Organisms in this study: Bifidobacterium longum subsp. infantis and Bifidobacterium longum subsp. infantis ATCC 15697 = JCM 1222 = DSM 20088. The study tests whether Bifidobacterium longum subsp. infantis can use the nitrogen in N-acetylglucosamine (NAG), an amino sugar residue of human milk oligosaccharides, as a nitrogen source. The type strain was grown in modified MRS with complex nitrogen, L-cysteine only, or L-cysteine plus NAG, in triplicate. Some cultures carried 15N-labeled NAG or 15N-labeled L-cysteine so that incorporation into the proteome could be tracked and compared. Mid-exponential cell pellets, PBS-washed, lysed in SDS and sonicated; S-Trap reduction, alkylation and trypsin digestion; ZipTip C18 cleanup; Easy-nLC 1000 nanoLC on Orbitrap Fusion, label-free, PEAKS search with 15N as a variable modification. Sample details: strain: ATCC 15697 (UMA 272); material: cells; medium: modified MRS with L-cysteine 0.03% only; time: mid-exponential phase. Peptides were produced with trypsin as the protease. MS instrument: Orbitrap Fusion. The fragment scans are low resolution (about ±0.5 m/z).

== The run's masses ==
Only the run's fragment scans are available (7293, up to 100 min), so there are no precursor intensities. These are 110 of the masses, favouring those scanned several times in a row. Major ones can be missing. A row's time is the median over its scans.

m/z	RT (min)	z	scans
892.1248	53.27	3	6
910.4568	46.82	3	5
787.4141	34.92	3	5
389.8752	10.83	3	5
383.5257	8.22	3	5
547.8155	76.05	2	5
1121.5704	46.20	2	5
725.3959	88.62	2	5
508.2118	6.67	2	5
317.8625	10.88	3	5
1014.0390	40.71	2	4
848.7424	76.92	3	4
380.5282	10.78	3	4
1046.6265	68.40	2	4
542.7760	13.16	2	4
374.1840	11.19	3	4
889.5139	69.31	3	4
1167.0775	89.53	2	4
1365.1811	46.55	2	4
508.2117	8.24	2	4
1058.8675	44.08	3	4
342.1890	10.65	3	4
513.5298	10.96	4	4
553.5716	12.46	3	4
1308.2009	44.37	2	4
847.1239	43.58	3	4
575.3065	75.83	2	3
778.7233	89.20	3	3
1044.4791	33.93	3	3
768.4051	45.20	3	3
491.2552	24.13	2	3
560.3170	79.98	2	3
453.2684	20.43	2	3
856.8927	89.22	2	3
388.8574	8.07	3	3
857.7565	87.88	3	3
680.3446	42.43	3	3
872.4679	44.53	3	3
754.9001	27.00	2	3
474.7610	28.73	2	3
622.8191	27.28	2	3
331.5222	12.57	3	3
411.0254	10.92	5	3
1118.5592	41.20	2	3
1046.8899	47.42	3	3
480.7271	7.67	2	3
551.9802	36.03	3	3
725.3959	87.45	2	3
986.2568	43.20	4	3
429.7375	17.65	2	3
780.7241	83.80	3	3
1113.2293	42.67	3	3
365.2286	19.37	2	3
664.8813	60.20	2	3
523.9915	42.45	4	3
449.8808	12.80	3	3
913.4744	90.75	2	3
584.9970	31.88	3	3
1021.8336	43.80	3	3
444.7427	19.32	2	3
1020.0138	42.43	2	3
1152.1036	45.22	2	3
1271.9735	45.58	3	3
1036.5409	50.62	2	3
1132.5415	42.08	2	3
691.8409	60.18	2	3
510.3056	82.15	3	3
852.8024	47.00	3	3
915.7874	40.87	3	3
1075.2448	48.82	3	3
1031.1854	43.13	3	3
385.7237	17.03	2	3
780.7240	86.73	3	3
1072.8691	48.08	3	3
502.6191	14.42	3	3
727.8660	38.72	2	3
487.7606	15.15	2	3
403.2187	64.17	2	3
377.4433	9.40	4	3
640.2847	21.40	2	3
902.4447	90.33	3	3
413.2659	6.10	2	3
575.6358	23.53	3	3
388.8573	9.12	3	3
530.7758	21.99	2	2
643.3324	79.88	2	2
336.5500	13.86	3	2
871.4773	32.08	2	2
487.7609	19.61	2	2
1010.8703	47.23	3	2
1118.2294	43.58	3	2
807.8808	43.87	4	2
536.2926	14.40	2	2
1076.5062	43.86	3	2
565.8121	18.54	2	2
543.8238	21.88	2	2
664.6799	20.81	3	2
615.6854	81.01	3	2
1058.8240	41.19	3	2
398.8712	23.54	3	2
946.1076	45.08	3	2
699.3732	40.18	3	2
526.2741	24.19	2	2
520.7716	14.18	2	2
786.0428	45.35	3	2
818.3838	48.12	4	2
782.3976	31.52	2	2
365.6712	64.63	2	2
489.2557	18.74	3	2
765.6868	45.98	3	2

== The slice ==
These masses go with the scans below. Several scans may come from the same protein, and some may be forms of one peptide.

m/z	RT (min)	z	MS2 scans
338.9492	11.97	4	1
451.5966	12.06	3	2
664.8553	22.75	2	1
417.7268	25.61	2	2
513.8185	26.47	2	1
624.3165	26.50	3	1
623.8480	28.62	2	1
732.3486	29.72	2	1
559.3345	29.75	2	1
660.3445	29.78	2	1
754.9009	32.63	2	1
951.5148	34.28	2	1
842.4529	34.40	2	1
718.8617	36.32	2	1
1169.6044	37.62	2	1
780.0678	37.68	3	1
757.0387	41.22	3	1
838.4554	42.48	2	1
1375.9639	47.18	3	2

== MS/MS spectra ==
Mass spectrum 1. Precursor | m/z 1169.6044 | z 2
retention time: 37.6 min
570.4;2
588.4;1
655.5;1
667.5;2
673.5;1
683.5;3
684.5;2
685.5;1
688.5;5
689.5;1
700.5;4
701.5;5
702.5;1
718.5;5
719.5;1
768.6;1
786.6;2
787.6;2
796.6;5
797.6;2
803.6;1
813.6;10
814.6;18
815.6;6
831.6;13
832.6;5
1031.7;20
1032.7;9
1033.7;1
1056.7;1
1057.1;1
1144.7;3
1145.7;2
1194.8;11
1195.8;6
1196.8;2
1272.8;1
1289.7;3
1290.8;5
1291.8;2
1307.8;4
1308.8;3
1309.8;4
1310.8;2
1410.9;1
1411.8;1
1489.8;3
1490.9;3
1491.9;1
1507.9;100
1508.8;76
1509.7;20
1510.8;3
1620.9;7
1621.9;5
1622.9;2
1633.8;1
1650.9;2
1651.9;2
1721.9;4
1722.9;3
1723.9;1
Annotated peaks: y6 (688.5); y6 isotope (689.5); b6-H2O (700.5); b6-NH3 (701.5); b6-NH3 isotope (702.5); b6 (718.5); b6 isotope (719.5); y7 (787.6); b7-H2O (813.6); b7-NH3 (814.6); b7-NH3 isotope (815.6); b7 (831.6); b7 isotope (832.6); y9 (1031.7); y9 isotope (1032.7); b10 (1144.7); b10 isotope (1145.7); y10 (1194.8); y10 isotope (1195.8); b11-H2O (1289.7); b11-NH3 (1290.8); b11 (1307.8); b11 isotope (1308.8); y11 (1309.8); y11 isotope (1310.8); y13-H2O (1489.8); y13-NH3 (1490.9); y13-NH3 isotope (1491.9); y13 (1507.9); y13 isotope (1508.8); y14 (1620.9); y14 isotope (1621.9); y15 (1721.9); y15 isotope (1722.9)
Leading candidate: ILFNETLPTDYPFVNEQVAK, 99%
From: DNA-directed RNA polymerase subunit beta' (rpoC, Q8G515)

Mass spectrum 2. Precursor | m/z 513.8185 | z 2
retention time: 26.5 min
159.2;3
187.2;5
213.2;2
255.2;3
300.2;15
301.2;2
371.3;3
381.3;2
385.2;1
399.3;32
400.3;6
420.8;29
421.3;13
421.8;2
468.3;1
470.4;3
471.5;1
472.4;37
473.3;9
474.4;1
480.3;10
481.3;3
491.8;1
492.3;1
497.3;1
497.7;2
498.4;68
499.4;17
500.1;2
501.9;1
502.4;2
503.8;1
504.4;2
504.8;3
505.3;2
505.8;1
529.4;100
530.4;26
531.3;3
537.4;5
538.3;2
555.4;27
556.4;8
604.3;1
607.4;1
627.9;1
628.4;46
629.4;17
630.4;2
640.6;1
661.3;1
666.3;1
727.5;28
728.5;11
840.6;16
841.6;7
Annotated peaks: a2 (159.2); b2 (187.2); b3 (300.2); a4 (371.3); b4-H2O (381.3); b4 (399.3); b4 isotope (400.3); y8^2 (420.8); y4 (472.4); y4 isotope (473.3); b5-H2O (480.3); b5-H2O isotope (481.3); b5 (498.4); b5 isotope (499.4); prec-H2O^2 (504.8); y5 (529.4); y5 isotope (530.4); b6-H2O (537.4); b6-H2O isotope (538.3); b6 (555.4); b6 isotope (556.4); y6 (628.4); y6 isotope (629.4); y7 (727.5); y7 isotope (728.5); y8 (840.6); y8 isotope (841.6)
Leading candidate: SVIVVGPSLR, 99%
From: DNA-directed RNA polymerase subunit beta' (rpoC, Q8G515)

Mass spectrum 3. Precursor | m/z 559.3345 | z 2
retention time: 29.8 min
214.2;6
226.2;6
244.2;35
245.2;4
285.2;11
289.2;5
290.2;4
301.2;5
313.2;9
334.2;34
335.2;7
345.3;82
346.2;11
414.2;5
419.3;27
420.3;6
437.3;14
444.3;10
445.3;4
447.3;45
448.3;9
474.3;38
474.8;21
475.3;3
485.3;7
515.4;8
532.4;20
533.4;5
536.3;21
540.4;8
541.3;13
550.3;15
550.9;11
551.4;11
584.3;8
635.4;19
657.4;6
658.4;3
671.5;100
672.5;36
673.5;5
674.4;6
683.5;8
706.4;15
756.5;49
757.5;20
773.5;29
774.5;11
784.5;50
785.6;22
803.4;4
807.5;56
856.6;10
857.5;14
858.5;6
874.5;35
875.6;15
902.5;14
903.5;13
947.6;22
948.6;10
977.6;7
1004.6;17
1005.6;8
Annotated peaks: y2-H2O (226.2); y2 (244.2); b3 (334.2); y3 (345.3); a4 (419.3); y4 (444.3); y4 isotope (445.3); b4 (447.3); b4 isotope (448.3); y8^2 (474.3); a5 (532.4); y5-H2O (540.4); y5-NH3 (541.3); prec-H2O^2 (550.3); b6-NH3 (657.4); b6-NH3 isotope (658.4); y6 (671.5); y6 isotope (672.5); b6 (674.4); b7-NH3 (756.5); b7-NH3 isotope (757.5); b7 (773.5); b7 isotope (774.5); y7 (784.5); y7 isotope (785.6); b8-H2O (856.6); b8-NH3 (857.5); b8-NH3 isotope (858.5); b8 (874.5); b8 isotope (875.6); y8 (947.6); y8 isotope (948.6); y9 (1004.6); y9 isotope (1005.6)
Leading candidate: LGYLLNVTPK, 99%
From: DNA-directed RNA polymerase subunit beta' (rpoC, Q8G515)

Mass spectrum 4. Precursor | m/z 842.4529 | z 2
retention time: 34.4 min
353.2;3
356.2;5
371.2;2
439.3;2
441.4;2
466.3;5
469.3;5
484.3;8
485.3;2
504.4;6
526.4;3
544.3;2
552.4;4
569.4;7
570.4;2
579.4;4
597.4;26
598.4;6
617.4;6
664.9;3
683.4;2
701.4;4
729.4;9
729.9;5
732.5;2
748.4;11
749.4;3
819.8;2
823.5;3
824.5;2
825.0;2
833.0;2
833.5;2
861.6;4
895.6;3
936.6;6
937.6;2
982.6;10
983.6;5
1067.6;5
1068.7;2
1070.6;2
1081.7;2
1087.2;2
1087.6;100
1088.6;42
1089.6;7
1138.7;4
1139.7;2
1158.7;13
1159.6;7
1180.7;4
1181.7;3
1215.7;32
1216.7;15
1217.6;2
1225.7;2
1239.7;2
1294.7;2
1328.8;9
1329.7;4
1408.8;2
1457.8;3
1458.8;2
Annotated peaks: b3 (356.2); b4 (469.3); y4 (504.4); b5 (526.4); y9^2 (544.3); a6 (569.4); b6-H2O (579.4); b6 (597.4); b6 isotope (598.4); y5 (617.4); y12^2 (664.9); y13^2 (729.4); y6 (748.4); y6 isotope (749.4); b8 (823.5); prec-H2O^2 (833.5); y7 (861.6); b9 (936.6); b9 isotope (937.6); b10 (1067.6); b10 isotope (1068.7); y9-NH3 (1070.6); y9 (1087.6); y9 isotope (1088.6); y10 (1158.7); y10 isotope (1159.6); b11 (1180.7); b11 isotope (1181.7); y11 (1215.7); y11 isotope (1216.7); b12 (1294.7); y12 (1328.8); y12 isotope (1329.7); y13 (1457.8); y13 isotope (1458.8)
Leading candidate: LIELGAPEIMLNNEK, 99%
From: DNA-directed RNA polymerase subunit beta' (rpoC, Q8G515)

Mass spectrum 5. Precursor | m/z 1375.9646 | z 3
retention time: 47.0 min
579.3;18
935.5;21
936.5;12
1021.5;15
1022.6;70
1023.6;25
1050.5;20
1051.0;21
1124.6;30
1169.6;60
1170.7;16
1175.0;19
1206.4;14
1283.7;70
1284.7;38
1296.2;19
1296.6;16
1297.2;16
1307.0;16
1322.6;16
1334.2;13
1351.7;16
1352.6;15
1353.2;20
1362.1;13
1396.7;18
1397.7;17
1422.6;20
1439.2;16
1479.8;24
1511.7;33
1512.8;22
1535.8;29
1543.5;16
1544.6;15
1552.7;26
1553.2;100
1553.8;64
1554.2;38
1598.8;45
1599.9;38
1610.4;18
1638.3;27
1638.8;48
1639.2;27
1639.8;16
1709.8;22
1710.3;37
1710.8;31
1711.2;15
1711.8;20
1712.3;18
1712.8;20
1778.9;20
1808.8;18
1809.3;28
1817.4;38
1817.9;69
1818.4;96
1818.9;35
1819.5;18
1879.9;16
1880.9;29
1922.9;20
Annotated peaks: y5 (579.3); y8 (935.5); y8 isotope (936.5); b9 (1021.5); y9 (1022.6); y9 isotope (1023.6); y19^2 (1050.5); y10 (1169.6); y10 isotope (1170.7); y21^2 (1175.0); y11 (1283.7); y11 isotope (1284.7); y24^2 (1296.2); y12 (1396.7); y12 isotope (1397.7); b14 (1422.6); y13 (1511.7); y13 isotope (1512.8); b15 (1535.8); b30^2 (1552.7); y14 (1598.8); y14 isotope (1599.9); y32^2 (1638.3); b33^2 (1709.8); b18 (1778.9); y35^2 (1817.4); b19 (1879.9); y17-NH3 (1880.9)
Leading candidate: DTIYPNFGLGGDGDLGDATFSDADLSDLNFSNLEFGDLK, 90%
From: a variant or close relative of DNA-directed RNA polymerase subunit beta' (rpoC, Q8G515)

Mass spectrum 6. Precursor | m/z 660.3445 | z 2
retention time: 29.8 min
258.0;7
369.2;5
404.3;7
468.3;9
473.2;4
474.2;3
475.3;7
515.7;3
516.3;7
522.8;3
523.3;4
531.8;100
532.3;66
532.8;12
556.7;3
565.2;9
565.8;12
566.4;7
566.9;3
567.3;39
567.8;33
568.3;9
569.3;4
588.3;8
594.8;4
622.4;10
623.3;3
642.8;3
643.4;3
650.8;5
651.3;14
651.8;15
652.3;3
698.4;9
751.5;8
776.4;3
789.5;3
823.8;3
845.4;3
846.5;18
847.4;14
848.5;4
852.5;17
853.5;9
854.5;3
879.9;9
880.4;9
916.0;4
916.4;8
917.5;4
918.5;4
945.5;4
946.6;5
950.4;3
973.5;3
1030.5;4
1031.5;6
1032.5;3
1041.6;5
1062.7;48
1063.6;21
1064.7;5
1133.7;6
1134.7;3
Annotated peaks: b3 (258.0); y4 (404.3); b5 (468.3); y5 (475.3); y10^2 (531.8); y11^2 (567.3); b6 (569.3); y6 (622.4); y6 isotope (623.3); prec-H2O^2 (651.3); b7 (698.4); y7 (751.5); b8 (845.4); y8 (852.5); y8 isotope (853.5); b9 (916.4); b9 isotope (917.5); a10 (945.5); b10 (973.5); y10 (1062.7); y10 isotope (1063.6); y11 (1133.7); y11 isotope (1134.7)
Leading candidate: GEAPITEFAGSIK, 99%
From: DNA-directed RNA polymerase subunit beta' (rpoC, Q8G515)

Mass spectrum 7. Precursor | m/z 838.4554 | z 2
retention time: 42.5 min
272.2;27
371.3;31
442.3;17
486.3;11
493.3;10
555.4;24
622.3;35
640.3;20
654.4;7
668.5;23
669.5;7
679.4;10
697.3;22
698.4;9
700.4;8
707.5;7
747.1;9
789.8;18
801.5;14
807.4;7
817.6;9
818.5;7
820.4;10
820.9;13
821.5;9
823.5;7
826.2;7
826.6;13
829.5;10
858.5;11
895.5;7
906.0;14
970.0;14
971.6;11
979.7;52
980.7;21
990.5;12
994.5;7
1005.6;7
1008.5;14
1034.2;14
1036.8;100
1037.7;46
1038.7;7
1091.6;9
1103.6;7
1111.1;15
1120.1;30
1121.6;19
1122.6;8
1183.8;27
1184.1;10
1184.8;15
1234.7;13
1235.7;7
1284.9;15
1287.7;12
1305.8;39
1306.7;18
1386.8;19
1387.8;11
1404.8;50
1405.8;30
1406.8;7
Annotated peaks: y2 (272.2); y3 (371.3); y4 (442.3); b4 (493.3); y5 (555.4); b5-H2O (622.3); b5 (640.3); y6 (668.5); b6-H2O (679.4); b6 (697.3); b6 isotope (698.4); y13^2 (707.5); prec-H2O^2 (829.5); b8 (895.5); y9 (979.7); y9 isotope (980.7); b9-H2O (990.5); b9 (1008.5); y10 (1036.8); y10 isotope (1037.7); b10-H2O (1103.6); b10 (1121.6); b10 isotope (1122.6); y11 (1183.8); b11 (1234.7); b11 isotope (1235.7); y12 (1284.9); b12-H2O (1287.7); b12 (1305.8); b12 isotope (1306.7); b13-H2O (1386.8); b13-H2O isotope (1387.8); b13 (1404.8); b13 isotope (1405.8)
Leading candidate: DFETFGPTLLLAVPR, 99%
From: Acyl-CoA synthetase (Blon_0607, B7GPI5)

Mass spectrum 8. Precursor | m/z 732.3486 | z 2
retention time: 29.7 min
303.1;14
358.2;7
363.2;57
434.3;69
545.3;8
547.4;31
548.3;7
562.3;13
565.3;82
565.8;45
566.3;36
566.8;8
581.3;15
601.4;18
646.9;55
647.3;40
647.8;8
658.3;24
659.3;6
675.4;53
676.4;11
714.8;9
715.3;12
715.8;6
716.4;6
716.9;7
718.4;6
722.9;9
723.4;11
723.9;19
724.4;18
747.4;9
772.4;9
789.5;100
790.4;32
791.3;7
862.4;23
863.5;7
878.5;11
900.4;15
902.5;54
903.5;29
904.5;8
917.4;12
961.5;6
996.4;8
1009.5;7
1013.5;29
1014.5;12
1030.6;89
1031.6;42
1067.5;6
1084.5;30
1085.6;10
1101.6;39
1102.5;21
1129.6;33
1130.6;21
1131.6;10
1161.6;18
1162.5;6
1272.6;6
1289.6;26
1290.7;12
Annotated peaks: b3 (303.1); y3 (363.2); y4 (434.3); b5-NH3 (545.3); y5 (547.4); y5 isotope (548.3); b5 (562.3); y10^2 (581.3); y11^2 (646.9); b6-NH3 or y6-NH3 (658.3); y6 (675.4); y6 isotope (676.4); prec-H2O^2 (723.4); y7-NH3 or b7-NH3 (772.4); y7 (789.5); y7 isotope (790.4); b8-NH3 (900.4); y8 (902.5); y8 isotope (903.5); b8 (917.4); b9-NH3 or y9-NH3 (1013.5); y9 (1030.6); y9 isotope (1031.6); b10-NH3 (1084.5); b10-NH3 isotope (1085.6); b10 (1101.6); b10 isotope (1102.5); y10 (1161.6); y10 isotope (1162.5); b12-NH3 (1272.6); b12 (1289.6); b12 isotope (1290.7)
Leading candidate: GNMMQINQIAGMR, 99%
From: DNA-directed RNA polymerase subunit beta' (rpoC, Q8G515)

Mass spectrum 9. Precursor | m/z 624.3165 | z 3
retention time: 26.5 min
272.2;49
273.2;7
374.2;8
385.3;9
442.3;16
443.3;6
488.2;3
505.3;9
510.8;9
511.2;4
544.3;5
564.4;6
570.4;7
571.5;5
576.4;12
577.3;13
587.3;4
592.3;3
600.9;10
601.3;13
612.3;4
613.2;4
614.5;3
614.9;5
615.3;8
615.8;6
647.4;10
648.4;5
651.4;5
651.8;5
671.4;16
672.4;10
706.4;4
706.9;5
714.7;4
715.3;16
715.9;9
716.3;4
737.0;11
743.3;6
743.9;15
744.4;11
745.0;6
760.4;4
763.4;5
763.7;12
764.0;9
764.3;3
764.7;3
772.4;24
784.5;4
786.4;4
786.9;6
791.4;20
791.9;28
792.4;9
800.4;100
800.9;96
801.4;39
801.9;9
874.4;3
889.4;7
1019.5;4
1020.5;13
Annotated peaks: y2 (272.2); y3 (385.3); y4 (442.3); b12^2 (544.3); y5 (570.4); b14^2 (651.4); y6 (671.4); b15^2 or a8 (715.3); b8 (743.3); b16^2 (743.9); y7 (784.5); b17-H2O^2 (791.4); b17^2 (800.4)
Leading candidate: SFHSGGVAAASDITQGLPR, 99%
From: DNA-directed RNA polymerase subunit beta' (rpoC, Q8G515)

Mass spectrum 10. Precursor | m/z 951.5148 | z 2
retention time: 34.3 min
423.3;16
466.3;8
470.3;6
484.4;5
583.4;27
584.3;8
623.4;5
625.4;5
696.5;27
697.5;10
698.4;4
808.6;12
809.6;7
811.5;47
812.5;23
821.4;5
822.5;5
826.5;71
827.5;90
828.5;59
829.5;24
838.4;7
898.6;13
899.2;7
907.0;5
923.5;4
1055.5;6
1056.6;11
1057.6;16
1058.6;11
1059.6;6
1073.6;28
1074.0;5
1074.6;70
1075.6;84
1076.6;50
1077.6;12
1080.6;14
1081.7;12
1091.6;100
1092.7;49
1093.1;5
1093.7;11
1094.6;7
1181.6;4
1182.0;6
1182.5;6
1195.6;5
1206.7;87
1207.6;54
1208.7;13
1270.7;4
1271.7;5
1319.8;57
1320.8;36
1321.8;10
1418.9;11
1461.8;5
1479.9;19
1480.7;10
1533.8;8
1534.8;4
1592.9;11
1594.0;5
Annotated peaks: y3 (423.3); b5-H2O (466.3); b5 (484.4); b6 (583.4); b6 isotope (584.3); y5 (623.4); b7 (696.5); b7 isotope (697.5); y7 (808.6); y7 isotope (809.6); b8 (811.5); b8 isotope (812.5); y16^2 (838.4); y8 (923.5); y10-H2O (1073.6); y10-NH3 (1074.6); y10 (1091.6); y10 isotope (1092.7); b11 (1094.6); y11 (1206.7); y11 isotope (1207.6); y12 (1319.8); y12 isotope (1320.8); y13 (1418.9); b15-H2O (1461.8); b15 (1479.9); b15 isotope (1480.7); y14 (1533.8); y14 isotope (1534.8); b16 (1592.9); b16 isotope (1594.0)
Leading candidate: LLAADVIDPADGQTVLYK, 99%
From: DNA-directed RNA polymerase subunit beta' (rpoC, Q8G515)

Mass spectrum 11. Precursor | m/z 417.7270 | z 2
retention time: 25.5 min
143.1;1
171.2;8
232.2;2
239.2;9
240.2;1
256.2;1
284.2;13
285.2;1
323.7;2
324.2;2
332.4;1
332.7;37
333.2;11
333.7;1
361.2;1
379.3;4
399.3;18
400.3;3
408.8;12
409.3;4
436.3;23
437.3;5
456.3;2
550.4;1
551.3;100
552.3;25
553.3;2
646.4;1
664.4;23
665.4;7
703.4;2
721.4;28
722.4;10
Annotated peaks: b2 (171.2); y5-H2O^2 (323.7); y5^2 (332.7); prec-H2O^2 (408.8); y5 (664.4); y5 isotope (665.4); y6 (721.4); y6 isotope (722.4)
Leading candidate: IGNLFDR, 95%
From: Fido domain-containing protein (BLONGUMMC1_02102, A0A564S594)

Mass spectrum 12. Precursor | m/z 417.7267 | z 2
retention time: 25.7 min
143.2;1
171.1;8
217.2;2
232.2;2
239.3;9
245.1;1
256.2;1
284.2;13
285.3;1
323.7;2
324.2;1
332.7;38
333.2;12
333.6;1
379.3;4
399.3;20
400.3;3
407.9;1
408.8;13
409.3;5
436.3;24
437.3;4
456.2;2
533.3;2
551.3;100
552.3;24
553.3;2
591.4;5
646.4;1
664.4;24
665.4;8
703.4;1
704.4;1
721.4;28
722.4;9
Same precursor as scan 11 and at about the same time. Recurring here: that scan's b2, y5, y5^2 and y6.
Annotated peaks: b2 (171.1); y5-H2O^2 (323.7); y5^2 (332.7); prec-H2O^2 (408.8); y5 (664.4); y5 isotope (665.4); y6 (721.4); y6 isotope (722.4)
Leading candidate: IGNLFDR, 90%
From: Fido domain-containing protein (BLONGUMMC1_02102, A0A564S594)

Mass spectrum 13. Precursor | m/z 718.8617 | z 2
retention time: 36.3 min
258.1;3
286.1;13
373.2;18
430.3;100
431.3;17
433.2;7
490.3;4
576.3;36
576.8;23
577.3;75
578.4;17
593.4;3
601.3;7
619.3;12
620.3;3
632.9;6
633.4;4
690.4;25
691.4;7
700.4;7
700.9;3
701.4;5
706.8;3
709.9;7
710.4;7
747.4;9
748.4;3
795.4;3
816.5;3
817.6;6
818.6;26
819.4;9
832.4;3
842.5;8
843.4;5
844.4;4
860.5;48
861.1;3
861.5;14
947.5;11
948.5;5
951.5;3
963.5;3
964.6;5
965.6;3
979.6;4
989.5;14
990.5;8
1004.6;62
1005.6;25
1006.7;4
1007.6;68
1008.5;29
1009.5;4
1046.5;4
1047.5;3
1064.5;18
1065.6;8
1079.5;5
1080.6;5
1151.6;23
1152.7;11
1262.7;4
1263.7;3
Annotated peaks: b3 (286.1); y3 (373.2); y4 (430.3); y4 isotope (431.3); b4 (433.2); b5 (490.3); y10^2 (576.3); y5 (577.3); y5 isotope (578.4); b6-H2O (601.3); b6 (619.3); b6 isotope (620.3); y11^2 (632.9); y6 (690.4); y6 isotope (691.4); prec-H2O^2 (709.9); b7 (747.4); b7 isotope (748.4); y7 (818.6); y7 isotope (819.4); b8-H2O (842.5); b8 (860.5); y8 (947.5); y8 isotope (948.5); a9 (979.6); b9-H2O (989.5); y9 (1004.6); y9 isotope (1005.6); b9 (1007.6); b9 isotope (1008.5); b10-H2O (1046.5); b10 (1064.5); b10 isotope (1065.6); y10 (1151.6); y10 isotope (1152.7); b12 (1262.7); b12 isotope (1263.7)
Leading candidate: DGLFGEQIFGPTR, 99%
From: DNA-directed RNA polymerase subunit beta' (rpoC, Q8G515)

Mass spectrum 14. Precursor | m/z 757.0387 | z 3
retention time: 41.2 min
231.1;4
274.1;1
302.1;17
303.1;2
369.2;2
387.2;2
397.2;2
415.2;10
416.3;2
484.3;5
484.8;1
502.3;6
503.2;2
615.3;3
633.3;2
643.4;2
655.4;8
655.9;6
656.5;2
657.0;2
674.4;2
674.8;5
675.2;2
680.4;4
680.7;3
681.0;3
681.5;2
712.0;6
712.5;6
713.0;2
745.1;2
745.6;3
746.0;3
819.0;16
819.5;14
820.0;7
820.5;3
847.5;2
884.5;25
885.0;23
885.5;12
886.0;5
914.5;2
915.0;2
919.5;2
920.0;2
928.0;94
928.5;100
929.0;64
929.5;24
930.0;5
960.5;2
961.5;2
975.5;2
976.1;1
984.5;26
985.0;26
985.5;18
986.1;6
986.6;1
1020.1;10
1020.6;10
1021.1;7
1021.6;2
Annotated peaks: b2 (231.1); b3 (302.1); b4 (415.2); b4 isotope (416.3); b5 (502.3); b5 isotope (503.2); b6-H2O (615.3); b6 (633.3); y12^2 (655.4); y13^2 (712.0); y15^2 (819.0); y16^2 (884.5); y17^2 (928.0); b9 (960.5); b9 isotope (961.5); y18^2 (984.5); y19^2 (1020.1)
Leading candidate: DDALSMDVLNDLVAHGVEEVK, 90%
From: DNA-directed RNA polymerase subunit beta' (rpoC, Q8G515)

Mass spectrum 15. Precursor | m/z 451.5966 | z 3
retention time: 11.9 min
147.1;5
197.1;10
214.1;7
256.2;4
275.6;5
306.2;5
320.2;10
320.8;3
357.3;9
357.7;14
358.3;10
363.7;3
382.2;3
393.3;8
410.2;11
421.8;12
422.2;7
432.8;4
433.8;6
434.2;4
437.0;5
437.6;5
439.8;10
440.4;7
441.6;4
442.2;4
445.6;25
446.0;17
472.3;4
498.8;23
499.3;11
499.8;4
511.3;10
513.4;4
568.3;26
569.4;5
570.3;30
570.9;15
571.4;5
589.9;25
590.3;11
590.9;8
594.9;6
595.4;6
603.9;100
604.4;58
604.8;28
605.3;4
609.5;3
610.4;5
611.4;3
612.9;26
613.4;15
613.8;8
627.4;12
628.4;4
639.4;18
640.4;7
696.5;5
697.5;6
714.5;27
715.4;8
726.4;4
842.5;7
Annotated peaks: y1 (147.1); b2-NH3 (197.1); b2 (214.1); b7^2 (320.2); y3 (357.3); y6^2 (357.7); b8^2 (363.7); b4 (410.2); y8^2 (421.8); prec-H2O^3 (445.6); y9^2 (472.3); b10^2 (498.8); b5 (511.3); y4 (513.4); b6 (568.3); b6 isotope (569.4); y11^2 (570.3); b12^2 (603.9); y5-NH3 (610.4); y5 (627.4); y5 isotope (628.4); b7 (639.4); b7 isotope (640.4); y6-H2O (696.5); y6 (714.5); y6 isotope (715.4); b8 (726.4); y8 (842.5)
Leading candidate: GRPVTGASNRPLK, 99%
From: DNA-directed RNA polymerase subunit beta' (rpoC, Q8G515)

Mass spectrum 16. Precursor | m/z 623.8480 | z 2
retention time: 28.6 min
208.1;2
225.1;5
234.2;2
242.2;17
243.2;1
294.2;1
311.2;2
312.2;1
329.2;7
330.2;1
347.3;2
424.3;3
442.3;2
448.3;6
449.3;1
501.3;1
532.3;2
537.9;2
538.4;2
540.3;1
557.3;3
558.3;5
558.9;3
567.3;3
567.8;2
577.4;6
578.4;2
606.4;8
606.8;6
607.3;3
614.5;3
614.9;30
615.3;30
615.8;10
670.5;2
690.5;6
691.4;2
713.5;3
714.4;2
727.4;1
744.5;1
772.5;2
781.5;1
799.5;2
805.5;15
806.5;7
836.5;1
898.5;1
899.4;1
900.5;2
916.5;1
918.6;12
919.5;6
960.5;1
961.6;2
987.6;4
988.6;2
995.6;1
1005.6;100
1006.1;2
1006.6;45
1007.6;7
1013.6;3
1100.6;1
Annotated peaks: b2-NH3 (225.1); y2 (234.2); b2 (242.2); b3-H2O (311.2); b3 (329.2); b4-H2O (424.3); y4 (448.3); y4 isotope (449.3); b5 (557.3); y10-H2O^2 (558.3); y10^2 (567.3); y5 (577.4); y5 isotope (578.4); prec-H2O^2 (615.3); b6 (670.5); y6 (690.5); y6 isotope (691.4); b7 (799.5); y7 (805.5); y7 isotope (806.5); y8 (918.6); y8 isotope (919.5); y9-H2O (987.6); y9 (1005.6); b9 (1013.6)
Leading candidate: LQSLDLETISK, 99%
From: DNA-directed RNA polymerase subunit beta' (rpoC, Q8G515)

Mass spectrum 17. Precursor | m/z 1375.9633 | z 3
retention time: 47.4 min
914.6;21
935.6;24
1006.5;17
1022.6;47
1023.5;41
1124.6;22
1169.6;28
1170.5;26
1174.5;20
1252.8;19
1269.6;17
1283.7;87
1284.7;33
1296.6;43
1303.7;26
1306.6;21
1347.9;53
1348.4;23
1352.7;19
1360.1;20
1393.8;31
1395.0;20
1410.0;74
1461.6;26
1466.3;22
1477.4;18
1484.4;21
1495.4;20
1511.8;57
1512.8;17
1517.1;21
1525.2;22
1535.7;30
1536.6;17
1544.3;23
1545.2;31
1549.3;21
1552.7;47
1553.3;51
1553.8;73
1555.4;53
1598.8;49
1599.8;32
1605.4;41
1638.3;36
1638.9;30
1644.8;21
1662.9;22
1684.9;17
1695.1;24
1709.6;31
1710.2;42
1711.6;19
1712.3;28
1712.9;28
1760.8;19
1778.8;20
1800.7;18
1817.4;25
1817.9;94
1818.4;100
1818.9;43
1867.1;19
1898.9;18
The same precursor as scan 5 and at about the same time. The peaks in common include scan 5's y8, y9, y10, y11, y13, y14, y32^2 and y35^2.
Annotated peaks: y8 (935.6); y9 (1022.6); y10 (1169.6); y21^2 (1174.5); y11 (1283.7); y11 isotope (1284.7); y25^2 (1352.7); y26^2 (1410.0); y13 (1511.8); y13 isotope (1512.8); b15 (1535.7); b15 isotope (1536.6); b30^2 (1552.7); y14 (1598.8); y14 isotope (1599.8); y32^2 (1638.3); b33^2 (1710.2); b18-H2O (1760.8); b18 (1778.8); y35^2 (1817.4); y36^2 (1898.9)
Leading candidate: DTIYPNFGLGGDGDLGDATFSDADLSDLNFSNLEFGDLK, 90%
From: a variant or close relative of DNA-directed RNA polymerase subunit beta' (rpoC, Q8G515)

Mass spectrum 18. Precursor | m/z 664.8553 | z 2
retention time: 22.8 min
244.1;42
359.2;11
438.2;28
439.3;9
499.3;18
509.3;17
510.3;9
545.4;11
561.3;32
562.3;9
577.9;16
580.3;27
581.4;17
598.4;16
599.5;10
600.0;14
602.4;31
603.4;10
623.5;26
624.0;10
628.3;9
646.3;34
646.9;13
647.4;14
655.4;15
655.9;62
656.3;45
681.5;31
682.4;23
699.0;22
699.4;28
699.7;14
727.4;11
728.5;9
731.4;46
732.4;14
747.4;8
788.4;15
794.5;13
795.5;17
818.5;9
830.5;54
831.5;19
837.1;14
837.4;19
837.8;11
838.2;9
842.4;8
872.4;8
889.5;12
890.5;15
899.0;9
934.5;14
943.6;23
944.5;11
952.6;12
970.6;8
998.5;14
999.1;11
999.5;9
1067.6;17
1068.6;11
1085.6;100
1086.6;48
Annotated peaks: y2 (244.1); y3 (359.2); b5 (499.3); y5 (545.4); b6-H2O (580.3); b6 (598.4); y6 (602.4); y6 isotope (603.4); prec-H2O^2 (655.9); b7 (727.4); y7 (731.4); y7 isotope (732.4); y8 (830.5); y8 isotope (831.5); y9 (943.6); y9 isotope (944.5); b10-H2O (952.6); b10 (970.6); b11-H2O (1067.6); b11 (1085.6); b11 isotope (1086.6)
Leading candidate: VGTQLVEGSVDPK, 99%
From: DNA-directed RNA polymerase subunit beta' (rpoC, Q8G515)

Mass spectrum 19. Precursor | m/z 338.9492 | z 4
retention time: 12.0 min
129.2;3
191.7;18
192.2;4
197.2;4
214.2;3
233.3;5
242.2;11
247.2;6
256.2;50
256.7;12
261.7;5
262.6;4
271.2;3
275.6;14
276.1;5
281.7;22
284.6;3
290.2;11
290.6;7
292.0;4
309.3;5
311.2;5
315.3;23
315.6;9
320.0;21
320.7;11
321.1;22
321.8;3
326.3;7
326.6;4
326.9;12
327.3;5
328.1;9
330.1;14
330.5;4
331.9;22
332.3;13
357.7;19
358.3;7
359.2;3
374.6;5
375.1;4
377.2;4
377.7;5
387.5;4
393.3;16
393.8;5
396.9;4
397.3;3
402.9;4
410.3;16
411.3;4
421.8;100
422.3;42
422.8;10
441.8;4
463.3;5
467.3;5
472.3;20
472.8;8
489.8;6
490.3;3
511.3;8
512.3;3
The same neutral mass as scan 15, at another charge and at about the same time. The peaks in common include scan 15's b2, b4, b5, b7^2, y6^2, y8^2 and y9^2.
Annotated peaks: b2 (214.2); y2-H2O (242.2); b5^2 (256.2); y8^3 (281.7); b7^2 (320.0); y6^2 (357.7); y7^2 or b4-NH3 (393.3); b4 (410.3); b4 isotope (411.3); y8^2 (421.8); y9^2 (472.3); b5 (511.3); b5 isotope (512.3)
Leading candidate: GRPVTGASNRPLK, 99%
From: DNA-directed RNA polymerase subunit beta' (rpoC, Q8G515)

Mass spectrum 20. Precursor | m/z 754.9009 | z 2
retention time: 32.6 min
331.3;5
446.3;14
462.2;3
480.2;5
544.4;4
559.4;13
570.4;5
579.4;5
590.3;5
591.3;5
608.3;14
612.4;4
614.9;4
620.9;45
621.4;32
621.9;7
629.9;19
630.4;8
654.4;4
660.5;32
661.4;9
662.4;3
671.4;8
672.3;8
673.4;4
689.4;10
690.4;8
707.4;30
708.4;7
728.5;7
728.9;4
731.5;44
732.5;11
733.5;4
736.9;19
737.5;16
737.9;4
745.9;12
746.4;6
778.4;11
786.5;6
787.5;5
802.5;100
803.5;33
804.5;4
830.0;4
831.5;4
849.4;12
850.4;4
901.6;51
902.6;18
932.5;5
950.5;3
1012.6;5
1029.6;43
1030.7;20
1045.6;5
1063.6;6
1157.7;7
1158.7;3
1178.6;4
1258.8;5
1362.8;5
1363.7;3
Annotated peaks: y3 (331.3); y4 (446.3); b4-H2O (462.2); b4 (480.2); y5 (559.4); y11^2 (579.4); b5-H2O (590.3); b5-NH3 (591.3); b5 (608.3); y12-H2O^2 (620.9); y12^2 (629.9); y6 (660.5); y6 isotope (661.4); b6-H2O (689.4); b6 (707.4); b6 isotope (708.4); y7 (731.5); y7 isotope (732.5); prec-H2O^2 (745.9); b7 (778.4); y8 (802.5); y8 isotope (803.5); b8-H2O (831.5); b8 (849.4); b8 isotope (850.4); y9 (901.6); y9 isotope (902.6); b9-H2O (932.5); b9 (950.5); y10-NH3 (1012.6); y10 (1029.6); y10 isotope (1030.7); b10-H2O (1045.6); b10 (1063.6); y11 (1157.7); y11 isotope (1158.7); b11 (1178.6); y12 (1258.8); b13 (1362.8); b13 isotope (1363.7)
Leading candidate: YSTQQVAATLDALK, 99%
From: DNA-directed RNA polymerase subunit beta' (rpoC, Q8G515)

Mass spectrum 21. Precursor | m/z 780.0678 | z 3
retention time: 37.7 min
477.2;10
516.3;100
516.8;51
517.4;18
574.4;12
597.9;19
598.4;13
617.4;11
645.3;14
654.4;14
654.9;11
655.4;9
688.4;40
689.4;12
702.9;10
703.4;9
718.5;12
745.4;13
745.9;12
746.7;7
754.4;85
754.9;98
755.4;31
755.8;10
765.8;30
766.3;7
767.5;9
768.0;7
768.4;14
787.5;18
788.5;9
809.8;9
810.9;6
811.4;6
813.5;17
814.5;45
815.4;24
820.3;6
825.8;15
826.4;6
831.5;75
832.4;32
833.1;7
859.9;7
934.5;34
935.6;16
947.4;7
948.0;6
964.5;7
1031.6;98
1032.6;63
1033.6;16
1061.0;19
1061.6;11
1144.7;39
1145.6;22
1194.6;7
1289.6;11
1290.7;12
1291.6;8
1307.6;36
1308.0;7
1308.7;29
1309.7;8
The same neutral mass as scan 1, in a different charge state and at about the same time. Shared peaks include scan 1's b6, b7, b10, b11, y6, y7, y9 and y10.
Annotated peaks: y9^2 (516.3); y5 (574.4); y10^2 (597.9); b5 (617.4); b11-H2O^2 (645.3); b11^2 (654.4); y6 (688.4); y6 isotope (689.4); b12^2 (702.9); b6 (718.5); y13-H2O^2 (745.4); y13^2 (754.4); b13-H2O^2 (767.5); y7 (787.5); y7 isotope (788.5); b7-H2O (813.5); b7-NH3 (814.5); b7-NH3 isotope (815.4); b14^2 (825.8); b7 (831.5); b7 isotope (832.4); y8 (934.5); y8 isotope (935.6); b16^2 (947.4); y9 (1031.6); y9 isotope (1032.6); b18^2 (1061.0); b10 (1144.7); b10 isotope (1145.6); y10 (1194.6); b11-H2O (1289.6); b11-NH3 (1290.7); b11-NH3 isotope (1291.6); b11 (1307.6)
Leading candidate: ILFNETLPTDYPFVNEQVAK, 99%
From: DNA-directed RNA polymerase subunit beta' (rpoC, Q8G515)

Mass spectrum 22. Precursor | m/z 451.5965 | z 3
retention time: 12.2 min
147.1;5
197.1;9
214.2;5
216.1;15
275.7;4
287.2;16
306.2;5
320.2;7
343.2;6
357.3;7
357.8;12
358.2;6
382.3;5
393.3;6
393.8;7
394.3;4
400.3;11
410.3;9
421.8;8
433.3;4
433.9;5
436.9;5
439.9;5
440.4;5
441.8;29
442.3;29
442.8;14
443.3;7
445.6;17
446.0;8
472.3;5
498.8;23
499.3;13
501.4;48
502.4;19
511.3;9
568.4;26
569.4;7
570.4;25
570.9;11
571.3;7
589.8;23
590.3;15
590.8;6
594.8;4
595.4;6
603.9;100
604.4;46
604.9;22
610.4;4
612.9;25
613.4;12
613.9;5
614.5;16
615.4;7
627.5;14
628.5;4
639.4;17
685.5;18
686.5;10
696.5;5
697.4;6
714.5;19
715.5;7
Same neutral mass as scan 19, in a different charge state and at about the same time. Recurring here: that scan's b2, b4, b5, b7^2, y6^2, y8^2 and y9^2.
Annotated peaks: y1 (147.1); b2 (214.2); b7^2 (320.2); y3 (357.3); y6^2 (357.8); b4 (410.3); y8^2 (421.8); y9^2 (472.3); b10^2 (498.8); b5 (511.3); b6 (568.4); b6 isotope (569.4); y11^2 (570.4); b12^2 (603.9); y5 (627.5); y5 isotope (628.5); b7 (639.4); y6 (714.5); y6 isotope (715.5)
Leading candidate: GRPVTGASNRPLK, 99%
From: DNA-directed RNA polymerase subunit beta' (rpoC, Q8G515)

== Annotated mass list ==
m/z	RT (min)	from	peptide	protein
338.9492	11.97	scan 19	GRPVTGASNRPLK	rpoC
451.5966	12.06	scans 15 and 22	GRPVTGASNRPLK	rpoC
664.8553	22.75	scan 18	VGTQLVEGSVDPK	rpoC
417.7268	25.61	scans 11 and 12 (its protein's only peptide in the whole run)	IGNLFDR	Fido domain-containing protein (A0A564S594) (rests on one peptide)
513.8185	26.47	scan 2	SVIVVGPSLR	rpoC
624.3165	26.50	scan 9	SFHSGGVAAASDITQGLPR	rpoC
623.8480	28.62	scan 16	LQSLDLETISK	rpoC
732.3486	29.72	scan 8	GNMMQINQIAGMR	rpoC
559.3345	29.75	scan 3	LGYLLNVTPK	rpoC
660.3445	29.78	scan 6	GEAPITEFAGSIK	rpoC
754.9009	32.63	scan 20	YSTQQVAATLDALK	rpoC
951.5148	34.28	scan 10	LLAADVIDPADGQTVLYK	rpoC
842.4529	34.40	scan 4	LIELGAPEIMLNNEK	rpoC
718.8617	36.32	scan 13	DGLFGEQIFGPTR	rpoC
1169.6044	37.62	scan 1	ILFNETLPTDYPFVNEQVAK	rpoC
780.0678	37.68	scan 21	ILFNETLPTDYPFVNEQVAK	rpoC
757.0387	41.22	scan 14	DDALSMDVLNDLVAHGVEEVK	rpoC
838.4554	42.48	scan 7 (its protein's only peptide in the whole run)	DFETFGPTLLLAVPR	Acyl-CoA synthetase (B7GPI5) (rests on one peptide)
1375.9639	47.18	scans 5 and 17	DTIYPNFGLGGDGDLGDATFSDADLSDLNFSNLEFGDLK	a variant or close relative of rpoC

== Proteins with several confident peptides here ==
- Scans 1, 2, 3, 4, 5, 6, 8, 9, 10, 13, 14, 15, 16, 17, 18, 19, 20, 21 and 22: 15 peptides of DNA-directed RNA polymerase subunit beta' (rpoC, Q8G515) or of its close relatives.